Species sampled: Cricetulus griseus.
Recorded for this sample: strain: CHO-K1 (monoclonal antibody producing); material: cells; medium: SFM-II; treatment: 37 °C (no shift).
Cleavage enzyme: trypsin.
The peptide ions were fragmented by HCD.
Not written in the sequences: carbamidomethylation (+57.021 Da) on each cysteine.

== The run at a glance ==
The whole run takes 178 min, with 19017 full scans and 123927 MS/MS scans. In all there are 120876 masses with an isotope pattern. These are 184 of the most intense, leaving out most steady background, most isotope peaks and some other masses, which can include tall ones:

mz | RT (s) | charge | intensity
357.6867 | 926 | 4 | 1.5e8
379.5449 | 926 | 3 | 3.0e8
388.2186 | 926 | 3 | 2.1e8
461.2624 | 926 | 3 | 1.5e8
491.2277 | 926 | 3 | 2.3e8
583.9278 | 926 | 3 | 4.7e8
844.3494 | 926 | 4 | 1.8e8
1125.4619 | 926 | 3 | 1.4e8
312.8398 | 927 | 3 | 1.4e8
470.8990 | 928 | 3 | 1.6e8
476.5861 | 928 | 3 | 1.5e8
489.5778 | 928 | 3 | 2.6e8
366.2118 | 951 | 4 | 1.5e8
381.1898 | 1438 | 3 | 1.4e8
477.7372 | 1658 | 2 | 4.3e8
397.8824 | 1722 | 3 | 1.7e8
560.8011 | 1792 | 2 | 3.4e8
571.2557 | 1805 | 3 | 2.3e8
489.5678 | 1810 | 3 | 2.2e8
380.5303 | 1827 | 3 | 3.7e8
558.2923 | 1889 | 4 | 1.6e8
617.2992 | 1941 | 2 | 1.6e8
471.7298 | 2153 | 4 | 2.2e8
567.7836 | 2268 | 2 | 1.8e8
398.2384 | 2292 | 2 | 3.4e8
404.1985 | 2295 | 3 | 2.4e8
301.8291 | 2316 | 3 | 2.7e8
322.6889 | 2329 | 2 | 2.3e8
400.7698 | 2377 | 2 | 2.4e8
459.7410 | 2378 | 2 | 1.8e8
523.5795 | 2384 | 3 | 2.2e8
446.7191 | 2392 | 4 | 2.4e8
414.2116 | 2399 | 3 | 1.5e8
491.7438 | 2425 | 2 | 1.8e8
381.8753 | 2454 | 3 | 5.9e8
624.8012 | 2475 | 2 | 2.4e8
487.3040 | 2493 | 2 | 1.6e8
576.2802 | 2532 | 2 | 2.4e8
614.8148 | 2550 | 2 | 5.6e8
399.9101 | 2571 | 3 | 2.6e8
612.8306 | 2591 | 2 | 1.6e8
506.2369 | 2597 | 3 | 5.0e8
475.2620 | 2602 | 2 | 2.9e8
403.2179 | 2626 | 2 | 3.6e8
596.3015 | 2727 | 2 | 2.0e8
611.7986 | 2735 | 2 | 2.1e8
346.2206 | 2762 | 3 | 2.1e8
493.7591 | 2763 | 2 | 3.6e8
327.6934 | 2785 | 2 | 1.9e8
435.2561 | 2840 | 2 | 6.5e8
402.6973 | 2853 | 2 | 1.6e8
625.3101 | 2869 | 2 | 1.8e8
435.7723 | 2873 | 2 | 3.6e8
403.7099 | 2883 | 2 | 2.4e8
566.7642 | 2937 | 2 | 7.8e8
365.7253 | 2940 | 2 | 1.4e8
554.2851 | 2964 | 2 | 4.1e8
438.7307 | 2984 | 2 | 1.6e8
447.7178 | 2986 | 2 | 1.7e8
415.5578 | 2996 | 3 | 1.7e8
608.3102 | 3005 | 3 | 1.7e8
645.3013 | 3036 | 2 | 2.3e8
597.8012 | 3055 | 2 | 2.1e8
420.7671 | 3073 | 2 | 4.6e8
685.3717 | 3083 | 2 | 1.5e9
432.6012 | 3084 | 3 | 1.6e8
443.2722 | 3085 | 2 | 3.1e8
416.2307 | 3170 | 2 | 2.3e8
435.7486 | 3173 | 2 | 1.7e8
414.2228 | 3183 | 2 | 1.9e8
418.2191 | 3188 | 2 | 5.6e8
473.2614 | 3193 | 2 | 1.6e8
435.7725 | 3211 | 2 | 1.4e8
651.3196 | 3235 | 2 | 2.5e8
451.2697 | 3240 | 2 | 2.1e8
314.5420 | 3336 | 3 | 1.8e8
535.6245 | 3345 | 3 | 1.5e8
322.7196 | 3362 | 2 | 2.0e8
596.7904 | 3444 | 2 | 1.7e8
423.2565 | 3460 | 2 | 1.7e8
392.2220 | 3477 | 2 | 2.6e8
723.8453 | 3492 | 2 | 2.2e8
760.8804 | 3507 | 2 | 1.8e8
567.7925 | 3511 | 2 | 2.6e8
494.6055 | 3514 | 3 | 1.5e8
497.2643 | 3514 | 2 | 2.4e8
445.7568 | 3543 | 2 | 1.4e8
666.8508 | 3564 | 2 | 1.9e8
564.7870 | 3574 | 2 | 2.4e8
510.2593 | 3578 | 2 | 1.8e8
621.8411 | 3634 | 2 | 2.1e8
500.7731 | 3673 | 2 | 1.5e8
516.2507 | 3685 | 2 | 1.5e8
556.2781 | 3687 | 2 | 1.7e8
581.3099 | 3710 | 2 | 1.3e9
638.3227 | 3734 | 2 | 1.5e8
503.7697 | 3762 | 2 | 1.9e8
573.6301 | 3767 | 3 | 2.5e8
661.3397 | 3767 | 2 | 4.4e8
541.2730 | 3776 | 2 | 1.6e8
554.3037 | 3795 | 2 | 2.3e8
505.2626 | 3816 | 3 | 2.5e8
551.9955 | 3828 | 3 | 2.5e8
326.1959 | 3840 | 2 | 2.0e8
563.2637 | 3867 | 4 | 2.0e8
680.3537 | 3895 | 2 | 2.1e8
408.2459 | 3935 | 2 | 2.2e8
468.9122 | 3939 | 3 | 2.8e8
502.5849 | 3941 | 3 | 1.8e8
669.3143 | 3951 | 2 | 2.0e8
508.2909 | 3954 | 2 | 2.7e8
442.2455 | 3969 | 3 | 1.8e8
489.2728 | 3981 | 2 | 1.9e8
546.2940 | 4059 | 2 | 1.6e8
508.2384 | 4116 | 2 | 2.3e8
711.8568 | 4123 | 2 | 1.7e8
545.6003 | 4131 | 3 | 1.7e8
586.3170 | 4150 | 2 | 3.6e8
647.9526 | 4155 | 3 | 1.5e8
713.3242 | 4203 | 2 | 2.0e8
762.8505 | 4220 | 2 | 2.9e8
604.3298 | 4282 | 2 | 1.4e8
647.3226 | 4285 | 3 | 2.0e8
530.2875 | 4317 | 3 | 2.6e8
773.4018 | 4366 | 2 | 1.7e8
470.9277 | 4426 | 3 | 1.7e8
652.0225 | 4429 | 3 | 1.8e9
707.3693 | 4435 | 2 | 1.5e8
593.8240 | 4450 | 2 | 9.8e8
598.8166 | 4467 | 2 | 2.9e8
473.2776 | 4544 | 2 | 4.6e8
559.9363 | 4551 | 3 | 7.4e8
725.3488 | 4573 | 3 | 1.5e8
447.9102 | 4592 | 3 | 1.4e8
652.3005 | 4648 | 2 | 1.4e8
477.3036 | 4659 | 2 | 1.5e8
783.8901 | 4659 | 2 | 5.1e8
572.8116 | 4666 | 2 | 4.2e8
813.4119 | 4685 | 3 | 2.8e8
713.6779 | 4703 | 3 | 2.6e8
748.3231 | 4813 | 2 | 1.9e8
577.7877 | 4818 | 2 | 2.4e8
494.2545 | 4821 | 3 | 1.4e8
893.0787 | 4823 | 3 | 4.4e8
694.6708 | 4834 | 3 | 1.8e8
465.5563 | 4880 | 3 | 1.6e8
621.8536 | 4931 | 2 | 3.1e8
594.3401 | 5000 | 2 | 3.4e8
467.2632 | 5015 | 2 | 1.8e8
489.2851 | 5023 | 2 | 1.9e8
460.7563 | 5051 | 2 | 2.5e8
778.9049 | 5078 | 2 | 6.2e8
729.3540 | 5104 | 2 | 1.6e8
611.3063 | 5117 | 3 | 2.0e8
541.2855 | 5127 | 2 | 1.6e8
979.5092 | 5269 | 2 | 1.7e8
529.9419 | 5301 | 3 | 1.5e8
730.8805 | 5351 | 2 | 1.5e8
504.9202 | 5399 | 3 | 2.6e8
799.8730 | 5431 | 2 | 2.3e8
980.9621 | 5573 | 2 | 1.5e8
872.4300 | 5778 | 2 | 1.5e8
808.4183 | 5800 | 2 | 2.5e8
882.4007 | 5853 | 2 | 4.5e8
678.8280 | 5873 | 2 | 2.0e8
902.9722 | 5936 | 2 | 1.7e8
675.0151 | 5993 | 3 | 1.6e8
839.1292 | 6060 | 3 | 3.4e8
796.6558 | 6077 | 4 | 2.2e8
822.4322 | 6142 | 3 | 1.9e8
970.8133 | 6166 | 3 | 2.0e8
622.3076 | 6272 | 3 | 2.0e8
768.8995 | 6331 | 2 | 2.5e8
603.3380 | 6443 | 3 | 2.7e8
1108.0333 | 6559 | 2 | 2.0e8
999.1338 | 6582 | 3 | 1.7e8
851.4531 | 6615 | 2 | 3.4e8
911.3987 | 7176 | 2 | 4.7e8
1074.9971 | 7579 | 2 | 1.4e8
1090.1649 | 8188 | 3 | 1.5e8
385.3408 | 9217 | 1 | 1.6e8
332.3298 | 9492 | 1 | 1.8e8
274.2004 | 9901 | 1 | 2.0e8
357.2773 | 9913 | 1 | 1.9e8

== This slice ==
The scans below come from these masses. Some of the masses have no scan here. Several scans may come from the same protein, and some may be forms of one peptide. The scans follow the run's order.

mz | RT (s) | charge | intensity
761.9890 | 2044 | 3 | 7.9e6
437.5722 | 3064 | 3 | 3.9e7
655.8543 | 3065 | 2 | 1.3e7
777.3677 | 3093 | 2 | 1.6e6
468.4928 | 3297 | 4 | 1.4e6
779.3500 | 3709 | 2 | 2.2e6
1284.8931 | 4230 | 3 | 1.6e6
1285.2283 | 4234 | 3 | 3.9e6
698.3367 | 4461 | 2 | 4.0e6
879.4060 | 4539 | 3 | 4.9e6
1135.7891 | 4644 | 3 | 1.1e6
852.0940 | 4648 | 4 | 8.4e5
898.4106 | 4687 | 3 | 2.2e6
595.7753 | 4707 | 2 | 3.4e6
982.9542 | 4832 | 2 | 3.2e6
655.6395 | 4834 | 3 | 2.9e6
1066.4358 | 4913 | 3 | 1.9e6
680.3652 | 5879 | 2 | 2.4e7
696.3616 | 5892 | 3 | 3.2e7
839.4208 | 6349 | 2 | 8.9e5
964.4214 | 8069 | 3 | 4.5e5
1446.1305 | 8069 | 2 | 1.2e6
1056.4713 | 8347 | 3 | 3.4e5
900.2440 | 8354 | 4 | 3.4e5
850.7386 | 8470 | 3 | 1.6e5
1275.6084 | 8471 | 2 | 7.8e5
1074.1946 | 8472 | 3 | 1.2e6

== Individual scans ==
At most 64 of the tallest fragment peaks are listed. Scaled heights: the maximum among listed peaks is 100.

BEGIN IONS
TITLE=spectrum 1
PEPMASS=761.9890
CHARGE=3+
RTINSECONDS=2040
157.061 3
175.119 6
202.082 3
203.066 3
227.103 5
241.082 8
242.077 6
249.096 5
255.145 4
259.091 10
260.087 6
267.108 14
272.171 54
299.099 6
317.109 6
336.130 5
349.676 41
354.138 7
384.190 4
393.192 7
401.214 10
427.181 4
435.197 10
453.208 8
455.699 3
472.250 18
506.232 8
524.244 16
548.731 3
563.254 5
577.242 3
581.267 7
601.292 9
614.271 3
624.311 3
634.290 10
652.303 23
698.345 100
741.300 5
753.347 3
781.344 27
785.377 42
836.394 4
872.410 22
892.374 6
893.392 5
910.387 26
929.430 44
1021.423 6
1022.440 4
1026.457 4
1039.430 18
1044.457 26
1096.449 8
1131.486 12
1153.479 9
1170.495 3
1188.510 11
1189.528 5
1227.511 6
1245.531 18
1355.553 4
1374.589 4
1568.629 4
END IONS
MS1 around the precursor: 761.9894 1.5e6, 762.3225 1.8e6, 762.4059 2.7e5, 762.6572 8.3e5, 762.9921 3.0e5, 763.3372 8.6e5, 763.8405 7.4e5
Putative peptide: EHSVAGAEEEGGSDGSSPEAEPR
Estimated probability: 0.99
Source protein: Eukaryotic translation initiation factor 3 subunit B (Eif3b, A0A3L7HQ14)
Explained peaks:
mz,ion
698.345,y6
272.171,y2
929.430,y9
785.377,y7
349.676,y6^2+
781.344,b8
910.387,b9
1044.457,y10
652.303,b7
872.410,y8
1245.531,y13
472.250,y4
1039.430,b10
524.244,b5
267.108,b2
1131.486,y11
1188.510,y12
259.091,internal EE
435.197,b4-18
634.290,b7-18
401.214,y3
1153.479,b12
601.292,y5
241.082,internal EE-18
453.208,b4
1096.449,b11
506.232,b5-18
581.267,b6
393.192,y7^2+
354.138,b3
242.077,internal GSD-18
892.374,b9-18
317.109,internal GGSD
260.087,internal GSD
1021.423,b10-18
1227.511,y13-18
175.119,y1
563.254,b6-18
336.130,b3-18
249.096,b2-18
227.103,internal PE
427.181,internal PEAE
384.190,y3-17
255.145,y2-17
455.699,b9^2+
577.242,b12^2+
624.311,a7
753.347,a8
548.731,b11^2+
1170.495,y12-18
202.082,internal GGS
203.066,internal SD

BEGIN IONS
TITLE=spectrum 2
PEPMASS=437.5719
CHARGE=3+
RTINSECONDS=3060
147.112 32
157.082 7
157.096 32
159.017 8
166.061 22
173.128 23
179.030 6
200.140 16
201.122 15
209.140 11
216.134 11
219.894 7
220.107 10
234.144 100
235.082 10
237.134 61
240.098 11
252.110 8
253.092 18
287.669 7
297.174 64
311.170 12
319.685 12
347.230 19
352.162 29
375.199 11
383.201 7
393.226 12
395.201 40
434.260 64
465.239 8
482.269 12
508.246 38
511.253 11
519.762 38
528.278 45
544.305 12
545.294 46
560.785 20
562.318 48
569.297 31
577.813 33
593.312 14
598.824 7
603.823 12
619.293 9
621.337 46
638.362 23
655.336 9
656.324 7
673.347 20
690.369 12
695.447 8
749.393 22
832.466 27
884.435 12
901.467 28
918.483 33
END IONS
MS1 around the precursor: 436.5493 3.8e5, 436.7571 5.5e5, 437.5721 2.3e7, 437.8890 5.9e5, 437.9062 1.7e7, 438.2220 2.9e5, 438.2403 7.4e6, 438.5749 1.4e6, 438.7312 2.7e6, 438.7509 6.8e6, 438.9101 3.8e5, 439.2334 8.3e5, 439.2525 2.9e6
Putative peptide: GVVHDLQQSISK
Estimated probability: 0.99
Source protein: Elongation factor 1-delta (H671_2g6374, A0A061IHT6)
Explained peaks:
mz,ion
234.144,y2
434.260,y4
237.134,internal VH
562.318,y5
545.294,y5-17
621.337,b6
528.278,y9^2+
519.762,y9-17^2+
508.246,b5
577.813,y10^2+
918.483,y8
157.096,b2
147.112,y1
569.297,y10-17^2+
352.162,internal VHD
901.467,y8-17
173.128,internal SI-28
749.393,b7
673.347,y6-17
347.230,y3
253.092,internal HD
201.122,internal SI
311.170,b6^2+
544.305,y5-18
690.369,y6
393.226,b4
209.140,internal VH-28
375.199,b7^2+
216.134,y2-18

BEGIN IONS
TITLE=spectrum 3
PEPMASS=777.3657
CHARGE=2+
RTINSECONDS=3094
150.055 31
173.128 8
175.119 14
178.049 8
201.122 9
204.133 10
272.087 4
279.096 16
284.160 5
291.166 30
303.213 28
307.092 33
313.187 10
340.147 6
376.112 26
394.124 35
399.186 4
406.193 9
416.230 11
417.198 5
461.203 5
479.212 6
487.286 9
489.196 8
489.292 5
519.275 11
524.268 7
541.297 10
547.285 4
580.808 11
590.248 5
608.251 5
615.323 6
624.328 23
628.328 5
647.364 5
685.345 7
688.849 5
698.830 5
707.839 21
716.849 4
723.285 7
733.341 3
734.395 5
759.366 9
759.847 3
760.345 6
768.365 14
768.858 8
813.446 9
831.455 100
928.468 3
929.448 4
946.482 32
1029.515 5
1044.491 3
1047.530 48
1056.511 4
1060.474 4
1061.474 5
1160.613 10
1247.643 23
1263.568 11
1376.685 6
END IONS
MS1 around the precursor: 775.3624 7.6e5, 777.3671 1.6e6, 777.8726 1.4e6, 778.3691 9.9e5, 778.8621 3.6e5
Putative peptide: [+42.0106]-M[+15.9949]M[+15.9949]AFAPPKSIDGSK
Estimated probability: 0.25
Alternatives: anything else 0.75
Source protein: F-box only protein 16 (Fbxo16, A0A9J7HCE4), if the peptide is right
Explained peaks:
mz,ion
831.455,y8
291.166,y3
768.365,prec-18^2+
416.230,y8^2+
1263.568,b11
519.275,y5
541.297,internal PKSID
313.187,internal PKS
406.193,y4
813.446,y8-18
768.858,prec-17^2+
723.285,b6
734.395,y7

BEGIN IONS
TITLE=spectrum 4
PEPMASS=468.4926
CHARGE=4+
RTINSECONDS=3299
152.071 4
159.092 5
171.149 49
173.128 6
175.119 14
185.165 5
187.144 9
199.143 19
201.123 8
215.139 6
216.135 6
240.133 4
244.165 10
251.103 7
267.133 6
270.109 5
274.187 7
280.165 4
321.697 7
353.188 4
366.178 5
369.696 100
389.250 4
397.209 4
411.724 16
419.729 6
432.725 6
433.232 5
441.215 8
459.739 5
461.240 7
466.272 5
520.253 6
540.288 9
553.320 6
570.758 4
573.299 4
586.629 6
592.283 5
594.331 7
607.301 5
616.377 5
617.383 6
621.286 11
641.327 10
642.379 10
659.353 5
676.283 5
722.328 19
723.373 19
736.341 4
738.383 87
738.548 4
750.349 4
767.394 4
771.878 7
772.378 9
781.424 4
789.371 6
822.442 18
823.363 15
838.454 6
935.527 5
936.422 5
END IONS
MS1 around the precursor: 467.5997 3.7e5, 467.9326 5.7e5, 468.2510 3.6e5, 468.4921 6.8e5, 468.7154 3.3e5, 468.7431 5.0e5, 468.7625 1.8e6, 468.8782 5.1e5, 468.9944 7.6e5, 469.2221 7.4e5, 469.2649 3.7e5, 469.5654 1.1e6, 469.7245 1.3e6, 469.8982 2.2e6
Putative peptide: ISKESEDFIVEQYKR
Estimated probability: 0.99
Source protein: DNA replication licensing factor MCM6 (Mcm6, A0A8C2MPK3)
Explained peaks:
mz,ion
723.373,y5
822.442,y6
411.724,y6^2+
175.119,y1
772.378,y12^2+ isotope
201.123,b2
594.331,y4
771.878,y12^2+
586.629,y14^3+
789.371,b7
173.128,a2
935.527,y7
466.272,y3
936.422,b8
353.188,y5-18^2+

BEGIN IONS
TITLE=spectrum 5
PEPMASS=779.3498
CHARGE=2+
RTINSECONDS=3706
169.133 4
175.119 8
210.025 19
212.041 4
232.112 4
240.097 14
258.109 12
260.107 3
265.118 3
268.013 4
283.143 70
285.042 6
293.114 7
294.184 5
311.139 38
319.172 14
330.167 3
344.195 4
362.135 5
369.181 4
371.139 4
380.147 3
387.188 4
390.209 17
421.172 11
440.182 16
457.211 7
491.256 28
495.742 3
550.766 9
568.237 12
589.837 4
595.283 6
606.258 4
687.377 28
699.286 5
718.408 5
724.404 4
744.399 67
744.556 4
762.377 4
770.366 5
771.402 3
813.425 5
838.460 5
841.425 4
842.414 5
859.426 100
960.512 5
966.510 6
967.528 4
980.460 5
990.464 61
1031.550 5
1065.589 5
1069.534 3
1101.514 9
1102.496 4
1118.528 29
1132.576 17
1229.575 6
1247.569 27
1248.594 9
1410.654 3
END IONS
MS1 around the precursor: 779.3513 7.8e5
Putative peptide: FYEQMN[+0.9840]GPVTAGSR
Estimated probability: 0.99
Source protein: Elongation factor 1-delta (H671_2g6374, A0A061IHT6)
Explained peaks:
mz,ion
859.426,y9
283.143,a2
744.399,y8
990.464,y10
311.139,b2
1118.528,y11
491.256,y5
687.377,y7
1247.569,y12
390.209,y4
440.182,b3
319.172,y3
240.097,internal EQ-18
258.109,internal EQ
568.237,b4
421.172,internal YEQ
550.766,y11-18^2+
1101.514,y11-17
175.119,y1
293.114,internal YE
1229.575,y12-18
842.414,y9-17
699.286,b5
344.195,y7^2+
841.425,y9-18
232.112,internal QM-28
265.118,internal YE-28
260.107,internal QM
495.742,y10^2+
1410.654,y13

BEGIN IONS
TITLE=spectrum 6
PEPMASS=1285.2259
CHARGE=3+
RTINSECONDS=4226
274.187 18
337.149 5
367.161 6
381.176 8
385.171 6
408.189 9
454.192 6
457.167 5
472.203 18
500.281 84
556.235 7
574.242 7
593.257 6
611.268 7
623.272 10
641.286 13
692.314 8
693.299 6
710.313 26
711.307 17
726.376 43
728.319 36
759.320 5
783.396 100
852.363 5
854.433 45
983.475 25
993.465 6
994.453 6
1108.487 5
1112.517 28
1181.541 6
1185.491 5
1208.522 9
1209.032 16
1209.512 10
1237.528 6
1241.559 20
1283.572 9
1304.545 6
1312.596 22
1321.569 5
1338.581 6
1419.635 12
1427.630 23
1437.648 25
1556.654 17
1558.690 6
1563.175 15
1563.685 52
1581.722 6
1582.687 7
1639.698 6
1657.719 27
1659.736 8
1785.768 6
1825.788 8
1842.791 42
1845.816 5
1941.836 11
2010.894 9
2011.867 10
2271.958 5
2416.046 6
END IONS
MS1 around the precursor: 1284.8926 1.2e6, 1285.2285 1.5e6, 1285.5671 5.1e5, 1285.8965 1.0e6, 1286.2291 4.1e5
Putative peptide: QQPASESPPADETVGSGGSEVGQTEDAEEEAGPEPEVR via the M+1 peak
Estimated probability: 0.90
Source protein: Eukaryotic translation initiation factor 3 subunit B (Eif3b, A0A3L7HQ14)
Explained peaks:
mz,ion
783.396,y7
500.281,y4
1563.685,b16-18
854.433,y8
726.376,y6
1842.791,y17
728.319,b7
1112.517,y10
1657.719,y15
710.313,b7-18
1437.648,b14
983.475,y9
1427.630,y13
1312.596,y12
1241.559,y11
472.203,internal PASES
274.187,y2
1556.654,y14
1209.032,y24^2+ isotope
1563.175,y31^2+
641.286,b6
1419.635,b14-18
623.272,b6-18
408.189,b4-17
2010.894,b21
1208.522,y24^2+
381.176,internal PPAD
611.268,internal PPADET
993.465,b10
1237.528,b12
385.171,internal PASE
1785.768,y16
1639.698,y15-18
1338.581,b13
2416.046,y24
337.149,b3-17
2271.958,y22
1108.487,b11

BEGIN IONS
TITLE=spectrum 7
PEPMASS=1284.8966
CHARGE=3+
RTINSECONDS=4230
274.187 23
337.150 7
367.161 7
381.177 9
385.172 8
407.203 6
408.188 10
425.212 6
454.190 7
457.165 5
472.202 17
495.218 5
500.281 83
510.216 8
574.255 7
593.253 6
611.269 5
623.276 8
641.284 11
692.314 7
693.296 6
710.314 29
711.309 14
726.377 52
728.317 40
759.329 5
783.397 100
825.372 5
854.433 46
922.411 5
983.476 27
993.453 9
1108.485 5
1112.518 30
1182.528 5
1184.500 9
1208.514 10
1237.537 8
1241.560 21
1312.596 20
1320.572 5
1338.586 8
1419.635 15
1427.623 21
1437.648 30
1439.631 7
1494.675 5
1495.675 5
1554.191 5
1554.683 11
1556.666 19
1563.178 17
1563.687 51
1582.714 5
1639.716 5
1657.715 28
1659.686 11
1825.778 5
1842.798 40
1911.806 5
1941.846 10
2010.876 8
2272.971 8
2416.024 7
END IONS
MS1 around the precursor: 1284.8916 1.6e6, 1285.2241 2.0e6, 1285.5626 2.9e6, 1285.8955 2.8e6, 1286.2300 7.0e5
Putative peptide: QQPASESPPADETVGSGGSEVGQTEDAEEEAGPEPEVR
Estimated probability: 0.99
Source protein: Eukaryotic translation initiation factor 3 subunit B (Eif3b, A0A3L7HQ14)
Explained peaks:
mz,ion
783.397,y7
500.281,y4
726.377,y6
1563.687,b16-18
854.433,y8
1842.798,y17
728.317,b7
1437.648,b14
1112.518,y10
710.314,b7-18
1657.715,y15
983.476,y9
274.187,y2
1427.623,y13
1241.560,y11
1312.596,y12
1556.666,y14
1563.178,y31^2+
472.202,internal PASES
1419.635,b14-18
641.284,b6
1554.683,y31-17^2+
408.188,b4-17
1941.846,y18
1208.514,y24^2+
381.177,internal PPAD
993.453,b10
2010.876,b21
510.216,internal PPADE
623.276,b6-18
385.172,internal PASE
1237.537,b12
1338.586,b13
2416.024,y24
337.150,b3-17
425.212,b4
407.203,b4-18
611.269,internal PPADET
495.218,b5-17
1495.675,b15 isotope
1825.778,y17-17
1494.675,b15
1320.572,b13-18
1108.485,b11
1911.806,b20
922.411,b9
1554.191,y31-18^2+
1639.716,y15-18
825.372,b8

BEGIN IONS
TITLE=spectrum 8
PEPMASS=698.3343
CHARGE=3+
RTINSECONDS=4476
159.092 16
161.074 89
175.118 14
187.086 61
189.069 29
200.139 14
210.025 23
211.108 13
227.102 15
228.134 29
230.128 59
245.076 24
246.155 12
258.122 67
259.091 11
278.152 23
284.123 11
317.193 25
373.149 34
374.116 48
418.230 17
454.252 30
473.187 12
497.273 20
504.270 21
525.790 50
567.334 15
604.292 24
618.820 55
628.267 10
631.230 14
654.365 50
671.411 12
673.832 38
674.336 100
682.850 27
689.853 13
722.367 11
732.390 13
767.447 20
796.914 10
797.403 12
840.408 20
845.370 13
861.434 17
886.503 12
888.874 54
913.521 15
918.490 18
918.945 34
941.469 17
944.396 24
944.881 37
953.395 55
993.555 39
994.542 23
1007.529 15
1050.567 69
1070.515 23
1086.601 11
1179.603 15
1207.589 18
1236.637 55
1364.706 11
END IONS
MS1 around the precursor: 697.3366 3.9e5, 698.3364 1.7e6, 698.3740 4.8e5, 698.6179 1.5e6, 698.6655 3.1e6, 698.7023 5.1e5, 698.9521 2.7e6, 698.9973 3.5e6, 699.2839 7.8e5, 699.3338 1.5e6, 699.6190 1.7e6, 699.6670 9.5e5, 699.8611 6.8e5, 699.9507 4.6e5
Putative peptide: no peptide assigned

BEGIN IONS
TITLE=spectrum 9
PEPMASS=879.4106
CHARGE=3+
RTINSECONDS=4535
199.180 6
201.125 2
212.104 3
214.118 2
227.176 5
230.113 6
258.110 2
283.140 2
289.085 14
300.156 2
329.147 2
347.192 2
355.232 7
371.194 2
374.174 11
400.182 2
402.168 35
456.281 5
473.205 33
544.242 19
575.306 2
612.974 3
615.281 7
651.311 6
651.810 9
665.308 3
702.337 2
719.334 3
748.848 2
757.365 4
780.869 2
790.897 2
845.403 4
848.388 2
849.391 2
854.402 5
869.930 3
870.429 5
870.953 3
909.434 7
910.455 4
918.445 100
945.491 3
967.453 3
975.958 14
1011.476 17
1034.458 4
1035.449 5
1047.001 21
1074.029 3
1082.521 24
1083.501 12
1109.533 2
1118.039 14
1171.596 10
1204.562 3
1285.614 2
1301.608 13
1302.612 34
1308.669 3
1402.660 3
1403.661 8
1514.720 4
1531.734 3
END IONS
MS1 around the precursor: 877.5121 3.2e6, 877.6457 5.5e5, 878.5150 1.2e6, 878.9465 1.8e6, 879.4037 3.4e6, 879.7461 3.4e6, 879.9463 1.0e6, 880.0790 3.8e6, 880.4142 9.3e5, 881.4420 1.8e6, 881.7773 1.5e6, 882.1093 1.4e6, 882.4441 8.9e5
Putative peptide: [+42.0106]-MDLAAAADPGTGSQHPEVRDEVAEK
Estimated probability: 0.99
Source protein: DNA replication licensing factor MCM6 (Mcm6, A0A8C2MPK3)
Explained peaks:
mz,ion
918.445,y17^2+
402.168,b3
473.205,b4
1082.521,y21^2+
1047.001,y20^2+
544.242,b5
1011.476,y19^2+
975.958,y18^2+
1118.039,y22^2+
289.085,b2
374.174,a3
1171.596,y10
615.281,b6
909.434,y17-18^2+
870.429,y16^2+ isotope
945.491,y8
1308.669,y11
967.453,y18-17^2+
869.930,y16^2+
790.897,y14^2+
347.192,y3
1109.533,y22-17^2+
371.194,internal DLAA
300.156,internal DLA
258.110,internal AAD
575.306,y5
329.147,internal AAAD
214.118,internal AAA
400.182,internal PGTGS
Likely co-fragmented peptide: IIQTPGLWESENQNK [z=2] - b2 227.176, b3 355.232, b4 456.281, y6 719.334, y8 1034.458, y10 1204.562, y11 1301.608, y12 1402.660

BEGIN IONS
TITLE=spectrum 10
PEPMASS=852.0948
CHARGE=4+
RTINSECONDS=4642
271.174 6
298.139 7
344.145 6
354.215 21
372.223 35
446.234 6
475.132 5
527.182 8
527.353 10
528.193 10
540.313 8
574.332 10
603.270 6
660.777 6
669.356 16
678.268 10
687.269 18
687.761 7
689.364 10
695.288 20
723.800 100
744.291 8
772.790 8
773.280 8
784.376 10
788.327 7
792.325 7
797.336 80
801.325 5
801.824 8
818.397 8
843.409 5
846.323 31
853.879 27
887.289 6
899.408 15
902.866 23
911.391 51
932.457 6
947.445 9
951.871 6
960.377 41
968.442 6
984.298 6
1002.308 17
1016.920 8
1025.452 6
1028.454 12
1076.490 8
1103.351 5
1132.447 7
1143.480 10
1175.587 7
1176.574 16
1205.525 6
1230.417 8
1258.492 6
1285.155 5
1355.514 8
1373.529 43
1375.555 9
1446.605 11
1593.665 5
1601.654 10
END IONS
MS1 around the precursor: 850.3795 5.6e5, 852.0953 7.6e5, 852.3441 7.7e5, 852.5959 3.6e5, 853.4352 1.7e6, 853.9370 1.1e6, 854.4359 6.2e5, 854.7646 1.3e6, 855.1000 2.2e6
Putative peptide: KAATPAEDDEDDDIDLFGS[+79.9663]DEEEEDKEAAR
Estimated probability: 0.98
Source protein: Elongation factor 1-delta (H671_2g6374, A0A061IHT6)
Explained peaks:
mz,ion
723.800,y13-98^2+
797.336,y14-98^2+
911.391,y16-98^2+
1373.529,b13
960.377,y16^2+
372.223,b4
846.323,y14^2+
853.879,y15-98^2+
902.866,y15^2+
354.215,b4-18
695.288,y12-98^2+
687.269,b13^2+
669.356,b7
899.408,b9
1028.454,b10
1446.605,y13-98
1601.654,b15
528.193,internal PAEDD
784.376,b8
574.332,y5
1143.480,b11
678.268,b13-18^2+
689.364,y6
947.445,y8
1016.920,y17^2+
818.397,y7
801.824,b15^2+ isotope
772.790,y13^2+
1076.490,y9
1355.514,b13-18
540.313,b6
298.139,internal PAE
792.325,b15-18^2+
603.270,y10^2+
1205.525,y10
951.871,y16-17^2+
1258.492,b12
271.174,b3
1025.452,y18-98^2+
660.777,y11^2+
446.234,y4
344.145,internal DDI
1593.665,y14-98
801.325,b15^2+
475.132,internal DDED

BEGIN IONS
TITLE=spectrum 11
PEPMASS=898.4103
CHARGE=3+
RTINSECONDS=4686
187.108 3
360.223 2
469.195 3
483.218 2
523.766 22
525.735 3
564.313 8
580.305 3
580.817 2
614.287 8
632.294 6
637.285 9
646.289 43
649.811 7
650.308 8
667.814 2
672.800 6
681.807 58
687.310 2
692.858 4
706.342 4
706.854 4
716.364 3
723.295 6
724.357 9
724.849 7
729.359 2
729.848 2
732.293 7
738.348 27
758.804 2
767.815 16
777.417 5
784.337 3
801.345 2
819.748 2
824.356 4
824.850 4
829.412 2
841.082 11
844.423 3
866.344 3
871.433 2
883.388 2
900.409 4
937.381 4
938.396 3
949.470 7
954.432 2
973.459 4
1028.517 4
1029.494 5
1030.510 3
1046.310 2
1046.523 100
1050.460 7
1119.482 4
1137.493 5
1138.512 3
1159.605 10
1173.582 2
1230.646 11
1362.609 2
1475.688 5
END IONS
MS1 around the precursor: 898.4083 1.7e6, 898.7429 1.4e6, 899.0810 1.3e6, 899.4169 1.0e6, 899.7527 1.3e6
Putative peptide: unassigned

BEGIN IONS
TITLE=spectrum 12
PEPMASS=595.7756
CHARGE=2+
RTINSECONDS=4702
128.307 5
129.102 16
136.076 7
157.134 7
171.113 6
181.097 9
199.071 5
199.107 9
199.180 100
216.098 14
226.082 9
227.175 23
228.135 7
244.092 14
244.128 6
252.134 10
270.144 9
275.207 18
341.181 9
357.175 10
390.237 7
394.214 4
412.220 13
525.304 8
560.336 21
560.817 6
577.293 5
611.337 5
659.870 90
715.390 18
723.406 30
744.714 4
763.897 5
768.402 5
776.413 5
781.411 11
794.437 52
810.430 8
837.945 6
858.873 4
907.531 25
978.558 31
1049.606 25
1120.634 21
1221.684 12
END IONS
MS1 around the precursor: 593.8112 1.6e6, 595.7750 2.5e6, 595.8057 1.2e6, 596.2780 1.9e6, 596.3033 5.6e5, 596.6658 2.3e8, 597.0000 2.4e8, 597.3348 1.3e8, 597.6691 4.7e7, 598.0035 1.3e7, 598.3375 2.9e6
Putative peptide: no confident match

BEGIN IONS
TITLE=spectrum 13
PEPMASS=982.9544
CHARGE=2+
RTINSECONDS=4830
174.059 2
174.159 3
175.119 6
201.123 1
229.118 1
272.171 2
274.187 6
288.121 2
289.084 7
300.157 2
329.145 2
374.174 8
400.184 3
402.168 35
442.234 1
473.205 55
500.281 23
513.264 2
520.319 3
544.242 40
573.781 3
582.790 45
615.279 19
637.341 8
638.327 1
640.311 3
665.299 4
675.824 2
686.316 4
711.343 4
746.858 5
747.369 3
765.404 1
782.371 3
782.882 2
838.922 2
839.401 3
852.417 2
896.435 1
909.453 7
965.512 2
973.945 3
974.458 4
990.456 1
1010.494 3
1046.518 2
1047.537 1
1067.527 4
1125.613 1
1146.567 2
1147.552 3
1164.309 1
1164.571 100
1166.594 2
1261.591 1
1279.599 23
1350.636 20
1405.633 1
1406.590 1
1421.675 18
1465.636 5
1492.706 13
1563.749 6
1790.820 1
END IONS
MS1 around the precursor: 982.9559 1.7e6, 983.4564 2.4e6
Compared with scan 9, this peptide measures about 671.32 Da lighter. The peaks in common include that scan's b2, b3, b4, b5 and b6. Shifted by that mass, divided by the ion's charge: that scan's y10 to 500.281 (y4 here), y11 to 637.341 (y5 here), y17^2+ to 582.790 (y11^2+ here), y19^2+ to 675.824 (y13^2+ here), y20^2+ to 711.343 (y14^2+ here).
Putative peptide: [+42.0106]-MDLAAAADPGTGSQHPEVR
Estimated probability: 0.99
Source protein: DNA replication licensing factor MCM6 (Mcm6, A0A8C2MPK3)
Explained peaks:
mz,ion
1164.571,y11
473.205,b4
582.790,y11^2+
544.242,b5
402.168,b3
1279.599,y12
500.281,y4
1350.636,y13
615.279,b6
1421.675,y14
1492.706,y15
374.174,a3
637.341,y5
289.084,b2
909.453,y8
274.187,y2
175.119,y1
1563.749,y16
746.858,y15^2+
1465.636,b15
711.343,y14^2+
686.316,b7
1067.527,y10
973.945,prec-18^2+
782.371,y16^2+
400.184,internal PGTGS
1010.494,y9
573.781,y11-18^2+
1147.552,y11-17
838.922,y17^2+
675.824,y13^2+
174.059,b1
329.145,internal AAAD
1146.567,y11-18
300.157,internal DLA
1261.591,y12-18
896.435,y18^2+
765.404,y6
201.123,internal DL-28
229.118,internal DL

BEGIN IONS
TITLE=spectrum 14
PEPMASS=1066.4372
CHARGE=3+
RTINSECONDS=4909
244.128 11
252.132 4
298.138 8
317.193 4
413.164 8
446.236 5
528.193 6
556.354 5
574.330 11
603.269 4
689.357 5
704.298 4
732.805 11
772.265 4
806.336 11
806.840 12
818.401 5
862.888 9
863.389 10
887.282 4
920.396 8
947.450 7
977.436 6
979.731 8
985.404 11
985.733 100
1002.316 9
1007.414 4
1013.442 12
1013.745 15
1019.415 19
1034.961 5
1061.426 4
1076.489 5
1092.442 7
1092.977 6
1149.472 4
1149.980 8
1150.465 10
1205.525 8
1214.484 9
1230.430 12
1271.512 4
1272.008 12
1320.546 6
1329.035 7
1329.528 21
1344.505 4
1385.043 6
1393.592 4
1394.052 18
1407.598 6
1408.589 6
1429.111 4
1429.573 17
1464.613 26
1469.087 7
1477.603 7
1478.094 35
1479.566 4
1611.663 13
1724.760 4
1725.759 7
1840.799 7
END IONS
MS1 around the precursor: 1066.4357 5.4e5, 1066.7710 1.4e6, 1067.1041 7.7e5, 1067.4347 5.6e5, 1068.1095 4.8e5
Compared with scan 10, the neutral mass is about 208.06 Da lighter. Recurring here: that scan's y4, y5, y6, y7, y8, y9, y10 and y10^2+.
Putative peptide: AATPAEDDEDDDIDLFGSDEEEEDKEAAR
Estimated probability: 0.99
Source protein: Elongation factor 1-delta (H671_2g6374, A0A061IHT6)
Explained peaks:
mz,ion
1464.613,y13
1611.663,y14
1272.008,y22^2+ isotope
806.840,y14^2+ isotope
732.805,y13^2+
574.330,y5
244.128,b3
985.404,y26^3+
806.336,y14^2+
863.389,y15^2+ isotope
862.888,y15^2+
298.138,internal PAE
1149.980,y20^2+ isotope
920.396,y16^2+
1205.525,y10
413.164,internal PAED
1469.087,y26-17^2+
1477.603,y26^2+
1725.759,y15 isotope
1329.035,y23^2+
947.450,y8
1385.043,y24-17^2+
1320.546,y11
528.193,internal PAEDD
1407.598,y12
689.357,y6
1076.489,y9
446.236,y4
818.401,y7
1271.512,y22^2+
1724.760,y15
317.193,y3
704.298,y12^2+
1149.472,y20^2+
603.269,y10^2+

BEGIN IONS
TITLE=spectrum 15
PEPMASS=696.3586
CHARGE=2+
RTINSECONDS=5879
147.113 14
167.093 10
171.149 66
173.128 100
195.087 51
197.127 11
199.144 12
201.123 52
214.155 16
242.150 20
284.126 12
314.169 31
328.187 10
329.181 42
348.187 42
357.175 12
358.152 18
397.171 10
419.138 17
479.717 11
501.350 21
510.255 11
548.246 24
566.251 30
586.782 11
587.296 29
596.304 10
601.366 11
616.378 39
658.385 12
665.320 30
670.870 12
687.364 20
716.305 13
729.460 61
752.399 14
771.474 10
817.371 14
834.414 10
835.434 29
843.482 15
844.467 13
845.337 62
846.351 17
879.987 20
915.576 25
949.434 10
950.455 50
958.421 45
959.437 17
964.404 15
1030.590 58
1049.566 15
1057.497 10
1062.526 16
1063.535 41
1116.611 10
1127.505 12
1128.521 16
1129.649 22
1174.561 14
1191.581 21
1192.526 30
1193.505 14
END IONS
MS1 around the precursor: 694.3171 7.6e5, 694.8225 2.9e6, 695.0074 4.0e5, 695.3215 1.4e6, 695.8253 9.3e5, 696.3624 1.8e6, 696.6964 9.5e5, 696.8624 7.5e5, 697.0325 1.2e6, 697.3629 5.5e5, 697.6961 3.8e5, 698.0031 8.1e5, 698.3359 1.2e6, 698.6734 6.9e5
Putative peptide: SIQLDGLVW[+31.9898]GGSK
Estimated probability: 0.90
Source protein: Elongation factor 1-delta (H671_2g6374, A0A061IHT6)
Explained peaks:
mz,ion
173.128,a2
201.123,b2
950.455,y9
348.187,y4
329.181,b3
1063.535,y10
566.251,y5
665.320,y6
587.296,y11-18^2+
835.434,y8
548.246,y5-18
1191.581,y11
687.364,prec-18^2+
1174.561,y11-17
147.113,y1
357.175,internal QLD
596.304,y11^2+

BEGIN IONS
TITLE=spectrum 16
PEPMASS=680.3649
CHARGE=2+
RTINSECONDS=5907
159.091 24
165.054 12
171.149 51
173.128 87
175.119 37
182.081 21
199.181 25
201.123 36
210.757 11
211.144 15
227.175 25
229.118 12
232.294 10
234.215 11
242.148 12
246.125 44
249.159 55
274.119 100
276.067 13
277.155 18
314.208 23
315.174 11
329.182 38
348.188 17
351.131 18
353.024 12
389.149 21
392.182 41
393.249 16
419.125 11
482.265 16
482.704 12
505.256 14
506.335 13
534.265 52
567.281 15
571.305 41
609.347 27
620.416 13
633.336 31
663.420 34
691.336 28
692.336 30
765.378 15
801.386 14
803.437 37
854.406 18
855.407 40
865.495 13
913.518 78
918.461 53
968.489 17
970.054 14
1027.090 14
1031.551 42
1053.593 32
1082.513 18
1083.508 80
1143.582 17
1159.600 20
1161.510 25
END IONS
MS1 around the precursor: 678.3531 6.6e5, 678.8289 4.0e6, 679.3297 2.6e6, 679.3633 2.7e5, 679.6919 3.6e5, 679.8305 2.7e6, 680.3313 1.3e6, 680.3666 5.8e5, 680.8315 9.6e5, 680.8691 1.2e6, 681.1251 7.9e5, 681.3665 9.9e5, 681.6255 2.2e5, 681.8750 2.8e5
Compared with scan 15, this peptide measures about 31.99 Da lighter. The peaks in common include that scan's b2, b3 and y4. Shifted by that mass: that scan's y5 to 534.265, y6 to 633.336, y8 to 803.437, y9 to 918.461, y10 to 1031.551.
Putative peptide: SIQLDGLVWGGSK
Estimated probability: 0.99
Source protein: Elongation factor 1-delta (H671_2g6374, A0A061IHT6)
Explained peaks:
mz,ion
173.128,a2
918.461,y9
534.265,y5
1031.551,y10
571.305,y11-18^2+
329.182,b3
803.437,y8
201.123,b2
633.336,y6
159.091,imm W
1159.600,y11
348.188,y4

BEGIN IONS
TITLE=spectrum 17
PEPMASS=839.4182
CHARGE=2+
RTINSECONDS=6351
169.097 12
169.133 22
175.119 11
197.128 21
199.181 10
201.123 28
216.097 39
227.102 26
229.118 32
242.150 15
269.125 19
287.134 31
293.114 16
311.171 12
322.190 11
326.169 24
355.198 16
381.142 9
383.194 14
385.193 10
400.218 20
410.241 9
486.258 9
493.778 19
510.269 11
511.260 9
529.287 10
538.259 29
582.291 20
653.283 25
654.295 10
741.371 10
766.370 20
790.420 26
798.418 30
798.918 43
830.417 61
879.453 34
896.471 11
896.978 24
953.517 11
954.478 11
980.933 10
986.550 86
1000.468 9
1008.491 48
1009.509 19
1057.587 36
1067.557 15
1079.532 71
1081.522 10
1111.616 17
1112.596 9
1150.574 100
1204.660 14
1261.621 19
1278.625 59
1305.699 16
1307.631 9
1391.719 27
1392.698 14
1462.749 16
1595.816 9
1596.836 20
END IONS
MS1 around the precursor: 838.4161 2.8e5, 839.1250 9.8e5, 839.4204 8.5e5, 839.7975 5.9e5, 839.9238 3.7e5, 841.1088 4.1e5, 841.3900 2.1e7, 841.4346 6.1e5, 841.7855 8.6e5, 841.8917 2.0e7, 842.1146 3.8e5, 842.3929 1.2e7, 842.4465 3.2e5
Putative peptide: QSALQAAELIDSEFR
Estimated probability: 0.90
Source protein: TATA-binding protein-associated factor 172 isoform X2 (Btaf1, A0A9J7FNB1)
Explained peaks:
mz,ion
1150.574,y10
1079.532,y9
830.417,prec-18^2+
1278.625,y11
1008.491,y8
216.097,b2
879.453,y7
287.134,b3
538.259,y4
1391.719,y12
653.283,y5
400.218,b4
766.370,y6
582.291,b6-17
269.125,b3-18
1462.749,y13
242.150,internal LQ
383.194,b4-17
510.269,b5-18
175.119,y1
322.190,y2
Likely co-fragmented peptide: VETGVLKPGMVVTFAPVNVTTEVK [z=3] - b2 229.118, y9 986.550, y10 1057.587, b11 1111.616, y11 1204.660, y12 1305.699

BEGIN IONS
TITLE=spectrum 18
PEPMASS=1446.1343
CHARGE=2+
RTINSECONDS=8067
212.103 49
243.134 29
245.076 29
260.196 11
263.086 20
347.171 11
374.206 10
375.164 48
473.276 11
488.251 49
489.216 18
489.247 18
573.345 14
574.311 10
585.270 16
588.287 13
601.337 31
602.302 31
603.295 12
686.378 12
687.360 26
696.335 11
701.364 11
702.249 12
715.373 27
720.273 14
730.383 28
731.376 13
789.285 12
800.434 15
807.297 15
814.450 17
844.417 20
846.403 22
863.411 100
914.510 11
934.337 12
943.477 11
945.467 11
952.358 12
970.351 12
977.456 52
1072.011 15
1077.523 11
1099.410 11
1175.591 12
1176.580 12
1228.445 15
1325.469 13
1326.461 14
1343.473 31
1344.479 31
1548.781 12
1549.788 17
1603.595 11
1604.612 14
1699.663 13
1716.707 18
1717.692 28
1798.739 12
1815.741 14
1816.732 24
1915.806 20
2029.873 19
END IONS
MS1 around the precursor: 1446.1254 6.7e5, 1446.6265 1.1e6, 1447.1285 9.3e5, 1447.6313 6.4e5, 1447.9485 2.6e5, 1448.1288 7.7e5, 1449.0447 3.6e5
Putative peptide: GSTEESESYEEDPYLVVNPNYLLED
Estimated probability: 0.99
Source protein: DNA replication licensing factor MCM6 (Mcm6, A0A8C2MPK3)
Explained peaks:
mz,ion
863.411,y7
977.456,y8
488.251,internal PNYL
375.164,internal PNY
1344.479,b12 isotope
1343.473,b12
601.337,internal PNYLL
245.076,y2-18
1816.732,b16 isotope
263.086,y2
489.247,y4
1549.788,y13 isotope
807.297,b8
1228.445,b11
720.273,b7
1815.741,b16
1326.461,b12-18 isotope
1325.469,b12-18
952.358,b9-18
702.249,b7-18
970.351,b9
1548.781,y13
789.285,b8-18
1175.591,y10
1099.410,b10
473.276,internal PYLV
1603.595,b14
374.206,internal PYL

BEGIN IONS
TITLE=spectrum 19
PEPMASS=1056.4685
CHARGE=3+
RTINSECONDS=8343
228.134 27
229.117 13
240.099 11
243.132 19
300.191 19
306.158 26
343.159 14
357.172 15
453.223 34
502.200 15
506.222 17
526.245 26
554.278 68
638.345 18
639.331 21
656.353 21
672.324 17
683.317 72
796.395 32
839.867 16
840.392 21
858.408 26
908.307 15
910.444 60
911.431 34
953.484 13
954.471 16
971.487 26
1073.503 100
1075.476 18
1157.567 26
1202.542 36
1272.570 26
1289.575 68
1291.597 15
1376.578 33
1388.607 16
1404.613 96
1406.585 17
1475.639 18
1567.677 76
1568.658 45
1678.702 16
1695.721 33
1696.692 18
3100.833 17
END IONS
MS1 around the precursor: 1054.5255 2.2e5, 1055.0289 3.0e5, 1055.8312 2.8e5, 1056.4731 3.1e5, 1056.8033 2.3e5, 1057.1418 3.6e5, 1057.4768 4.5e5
Putative peptide: SVLENLSDLWDAEQYDSEYNLETFMR
Estimated probability: 0.99
Source protein: TATA-binding protein-associated factor 172 isoform X2 (Btaf1, A0A9J7FNB1)
Explained peaks:
mz,ion
1073.503,y8
1404.613,y11
1567.677,y12
683.317,y5
554.278,y4
1289.575,y10
910.444,y7
1202.542,y9
453.223,y3
1695.721,y13
796.395,y6
228.134,internal NL
971.487,b9
1157.567,b10
526.245,b5-17
858.408,b8
1272.570,y10-17
306.158,y2
840.392,b8-18
639.331,b6-17
656.353,b6
300.191,b3
243.132,internal LE
638.345,b6-18
839.867,y13-17^2+
1678.702,y13-17
954.471,b9-17
357.172,internal LEN
229.117,internal DL
953.484,b9-18

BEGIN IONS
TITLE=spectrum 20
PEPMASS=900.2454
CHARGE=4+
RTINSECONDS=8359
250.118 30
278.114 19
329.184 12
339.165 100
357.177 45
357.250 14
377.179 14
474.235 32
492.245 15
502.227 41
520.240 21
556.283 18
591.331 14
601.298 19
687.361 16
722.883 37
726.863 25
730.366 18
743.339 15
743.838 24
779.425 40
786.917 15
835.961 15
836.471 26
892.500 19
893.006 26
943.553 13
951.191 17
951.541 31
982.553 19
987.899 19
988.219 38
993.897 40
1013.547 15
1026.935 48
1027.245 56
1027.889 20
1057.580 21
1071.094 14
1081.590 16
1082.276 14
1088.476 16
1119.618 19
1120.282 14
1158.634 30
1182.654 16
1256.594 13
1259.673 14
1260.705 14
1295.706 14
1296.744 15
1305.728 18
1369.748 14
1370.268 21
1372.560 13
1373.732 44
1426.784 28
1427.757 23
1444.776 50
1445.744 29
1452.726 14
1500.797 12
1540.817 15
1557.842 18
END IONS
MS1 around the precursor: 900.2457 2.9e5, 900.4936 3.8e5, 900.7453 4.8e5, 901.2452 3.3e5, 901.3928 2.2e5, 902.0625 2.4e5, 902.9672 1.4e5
Putative peptide: ELNYVQLEIDIKNEIIILANTTNTELKDLPK
Estimated probability: 0.99
Source protein: Twinfilin-1 (Twf1, A0A3L7IAN7)
Explained peaks:
mz,ion
339.165,b3-18
1444.776,y13
1026.935,y27^3+
357.177,b3
1373.732,y12
502.227,b4-18
779.425,y14^2+
993.897,y26^3+
722.883,y13^2+
1158.634,y10
250.118,internal NY-28
893.006,y16^2+ isotope
1427.757,y13-17
1057.580,y9
520.240,b4
892.500,y16^2+
278.114,internal NY
601.298,b5-18
1557.842,y14
951.191,y25^3+
687.361,y12^2+
1182.654,y21-17^2+
1296.744,y23-17^2+
1540.817,y14-17
835.961,y15^2+
492.245,a4
786.917,b13^2+
377.179,internal NYV
1369.748,y24^2+
357.250,y3
1259.673,y11
943.553,y8
329.184,a3

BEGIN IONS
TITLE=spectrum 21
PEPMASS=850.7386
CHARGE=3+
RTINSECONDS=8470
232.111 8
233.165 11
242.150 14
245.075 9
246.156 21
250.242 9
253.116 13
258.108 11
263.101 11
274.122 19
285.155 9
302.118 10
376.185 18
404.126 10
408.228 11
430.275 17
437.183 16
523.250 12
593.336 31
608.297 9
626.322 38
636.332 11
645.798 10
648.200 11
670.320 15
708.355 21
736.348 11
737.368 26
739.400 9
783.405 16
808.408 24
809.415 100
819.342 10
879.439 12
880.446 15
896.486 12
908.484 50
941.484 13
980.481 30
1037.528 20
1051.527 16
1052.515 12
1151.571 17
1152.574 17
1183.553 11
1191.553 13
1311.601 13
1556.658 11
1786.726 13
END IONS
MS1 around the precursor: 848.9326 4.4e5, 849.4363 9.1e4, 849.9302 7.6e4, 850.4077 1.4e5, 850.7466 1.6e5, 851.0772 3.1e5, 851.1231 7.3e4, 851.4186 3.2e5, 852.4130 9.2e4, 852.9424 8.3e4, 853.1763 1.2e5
Putative peptide: FDLFFILVDECNEVTDYAIAR
Estimated probability: 0.99
Source protein: DNA replication licensing factor MCM6 (Mcm6, A0A8C2MPK3)
Explained peaks:
mz,ion
809.415,y7
908.484,y8
593.336,y5
246.156,y2
708.355,y6
1037.528,y9
376.185,b3
1152.574,y10 isotope
430.275,y4
1151.571,y10
783.405,b6
670.320,b5
1311.601,y11
523.250,b4
896.486,b7
263.101,b2
408.228,internal LFF
245.075,internal DE

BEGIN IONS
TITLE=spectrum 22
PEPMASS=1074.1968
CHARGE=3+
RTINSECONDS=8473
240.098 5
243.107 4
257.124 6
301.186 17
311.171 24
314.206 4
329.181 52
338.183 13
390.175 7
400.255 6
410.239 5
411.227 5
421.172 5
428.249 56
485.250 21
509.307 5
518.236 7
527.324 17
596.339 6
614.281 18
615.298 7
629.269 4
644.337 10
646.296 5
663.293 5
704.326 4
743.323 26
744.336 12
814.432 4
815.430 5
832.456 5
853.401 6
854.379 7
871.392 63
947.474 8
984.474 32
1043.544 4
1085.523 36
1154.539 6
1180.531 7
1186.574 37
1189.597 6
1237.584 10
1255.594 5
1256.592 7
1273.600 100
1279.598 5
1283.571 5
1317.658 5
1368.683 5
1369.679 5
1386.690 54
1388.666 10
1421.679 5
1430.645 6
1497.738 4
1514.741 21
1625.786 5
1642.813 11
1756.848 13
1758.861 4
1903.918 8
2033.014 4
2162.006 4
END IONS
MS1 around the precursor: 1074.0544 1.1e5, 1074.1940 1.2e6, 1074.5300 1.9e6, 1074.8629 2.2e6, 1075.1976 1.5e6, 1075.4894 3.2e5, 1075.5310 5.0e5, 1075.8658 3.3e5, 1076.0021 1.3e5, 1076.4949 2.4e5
Putative peptide: NTLVVSFADLEQFNQQLSTTIQEEFYR
Estimated probability: 0.99
Source protein: DNA replication licensing factor MCM6 (Mcm6, A0A8C2MPK3)
Explained peaks:
mz,ion
1273.600,y10
871.392,y6
428.249,b4
1386.690,y11
329.181,b3
1186.574,y9
1085.523,y8
984.474,y7
743.323,y5
311.171,b3-18
485.250,y3
1514.741,y12
614.281,y4
527.324,b5
301.186,a3
1756.848,y14
338.183,y2
1642.813,y13
1388.666,y23-17^2+
947.474,b9
1903.918,y15
518.236,internal QFNQ
854.379,y6-17
390.175,internal QFN
1256.592,y10-17
1189.597,b11
596.339,b6-18
257.124,internal QQ
400.255,a4
509.307,b5-18
1369.679,y11-17
410.239,b4-18
1317.658,b12
1625.786,y13-17
421.172,internal SFAD
1255.594,y10-18
832.456,b8
1368.683,y11-18
411.227,b4-17
815.430,b8-17
1497.738,y12-17
243.107,internal NQ
314.206,internal TLV
814.432,b8-18
1043.544,b10-17

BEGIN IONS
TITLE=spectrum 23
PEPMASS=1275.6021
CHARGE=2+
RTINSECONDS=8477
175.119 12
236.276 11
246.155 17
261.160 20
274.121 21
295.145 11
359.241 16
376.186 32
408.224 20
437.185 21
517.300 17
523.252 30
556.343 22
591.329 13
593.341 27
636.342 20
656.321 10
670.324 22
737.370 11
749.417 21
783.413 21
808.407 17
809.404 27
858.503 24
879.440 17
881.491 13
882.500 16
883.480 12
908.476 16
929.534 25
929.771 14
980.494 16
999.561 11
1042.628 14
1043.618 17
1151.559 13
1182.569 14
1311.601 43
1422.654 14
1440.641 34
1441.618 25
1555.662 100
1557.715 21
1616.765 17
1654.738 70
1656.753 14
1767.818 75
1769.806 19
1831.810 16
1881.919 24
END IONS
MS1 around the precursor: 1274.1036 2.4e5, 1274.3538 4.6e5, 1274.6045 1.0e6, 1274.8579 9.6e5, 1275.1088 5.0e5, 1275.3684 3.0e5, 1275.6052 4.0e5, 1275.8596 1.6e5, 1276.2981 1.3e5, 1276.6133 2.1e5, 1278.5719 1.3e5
Same neutral mass as scan 21, in a different charge state and at about the same time. Shared peaks include scan 21's b5, b6, y2, y5, y7, y8, y10 and y11.
Putative peptide: FDLFFILVDECNEVTDYAIAR
Estimated probability: 0.90
Source protein: DNA replication licensing factor MCM6 (Mcm6, A0A8C2MPK3)
Explained peaks:
mz,ion
1555.662,y13
1767.818,y15
1654.738,y14
1311.601,y11
1440.641,y12
376.186,b3
523.252,b4
809.404,y7
593.341,y5
670.324,b5
783.413,b6
261.160,internal LF
246.155,y2
908.476,y8
359.241,y3
1151.559,y10
175.119,y1
295.145,internal FF

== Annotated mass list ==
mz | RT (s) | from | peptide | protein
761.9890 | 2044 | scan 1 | EHSVAGAEEEGGSDGSSPEAEPR | Eif3b
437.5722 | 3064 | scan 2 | GVVHDLQQSISK | Elongation factor 1-delta (A0A061IHT6)
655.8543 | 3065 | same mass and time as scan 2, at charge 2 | GVVHDLQQSISK | Elongation factor 1-delta (A0A061IHT6)
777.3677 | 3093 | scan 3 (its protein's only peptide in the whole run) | [+42.0106]-M[+15.9949]M[+15.9949]AFAPPKSIDGSK (only a guess) | Fbxo16, if the peptide is right (rests on one peptide)
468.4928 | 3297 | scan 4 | ISKESEDFIVEQYKR | Mcm6
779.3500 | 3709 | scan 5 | FYEQMN[+0.9840]GPVTAGSR | Elongation factor 1-delta (A0A061IHT6)
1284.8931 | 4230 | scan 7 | QQPASESPPADETVGSGGSEVGQTEDAEEEAGPEPEVR | Eif3b
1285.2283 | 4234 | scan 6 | QQPASESPPADETVGSGGSEVGQTEDAEEEAGPEPEVR via the M+1 peak | Eif3b
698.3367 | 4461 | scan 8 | unlabelled | -
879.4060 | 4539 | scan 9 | [+42.0106]-MDLAAAADPGTGSQHPEVRDEVAEK | Mcm6
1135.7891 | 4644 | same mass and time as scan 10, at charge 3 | KAATPAEDDEDDDIDLFGS[+79.9663]DEEEEDKEAAR | Elongation factor 1-delta (A0A061IHT6)
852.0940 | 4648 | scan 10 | KAATPAEDDEDDDIDLFGS[+79.9663]DEEEEDKEAAR | Elongation factor 1-delta (A0A061IHT6)
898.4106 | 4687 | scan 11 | unlabelled | -
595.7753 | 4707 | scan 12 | unlabelled | -
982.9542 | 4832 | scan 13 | [+42.0106]-MDLAAAADPGTGSQHPEVR | Mcm6
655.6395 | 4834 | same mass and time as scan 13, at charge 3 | [+42.0106]-MDLAAAADPGTGSQHPEVR | Mcm6
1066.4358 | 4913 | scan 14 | AATPAEDDEDDDIDLFGSDEEEEDKEAAR | Elongation factor 1-delta (A0A061IHT6)
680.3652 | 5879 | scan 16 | SIQLDGLVWGGSK | Elongation factor 1-delta (A0A061IHT6)
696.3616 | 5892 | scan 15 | SIQLDGLVW[+31.9898]GGSK | Elongation factor 1-delta (A0A061IHT6)
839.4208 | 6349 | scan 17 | QSALQAAELIDSEFR | Btaf1
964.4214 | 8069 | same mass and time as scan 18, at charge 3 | GSTEESESYEEDPYLVVNPNYLLED | Mcm6
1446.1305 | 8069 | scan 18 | GSTEESESYEEDPYLVVNPNYLLED | Mcm6
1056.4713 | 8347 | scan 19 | SVLENLSDLWDAEQYDSEYNLETFMR | Btaf1
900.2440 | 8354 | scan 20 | ELNYVQLEIDIKNEIIILANTTNTELKDLPK | Twf1
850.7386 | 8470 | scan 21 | FDLFFILVDECNEVTDYAIAR | Mcm6
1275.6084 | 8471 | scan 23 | FDLFFILVDECNEVTDYAIAR | Mcm6
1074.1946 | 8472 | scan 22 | NTLVVSFADLEQFNQQLSTTIQEEFYR | Mcm6

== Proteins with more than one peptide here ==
- Scans 1, 6 and 7: 2 peptides of Eukaryotic translation initiation factor 3 subunit B (Eif3b, A0A3L7HQ14). These scans cover residues 22-59 and 106-128 of its 801 residues.
- Scans 2, 5, 10, 14, 15 and 16: 5 peptides of Elongation factor 1-delta (H671_2g6374, A0A061IHT6). These scans cover residues 495-508, 585-596, 633-662 and 709-721 of its 770 residues.
- Scans 4, 9, 13, 18, 21, 22 and 23: 6 peptides of DNA replication licensing factor MCM6 (Mcm6, A0A8C2MPK3). These scans cover residues 1-25, 59-85, 530-550, 586-600 and 797-821 of its 821 residues.
- Scans 17 and 19: 2 peptides of TATA-binding protein-associated factor 172 isoform X2 (Btaf1, A0A9J7FNB1). These scans cover residues 186-200 and 1820-1845 of its 1848 residues.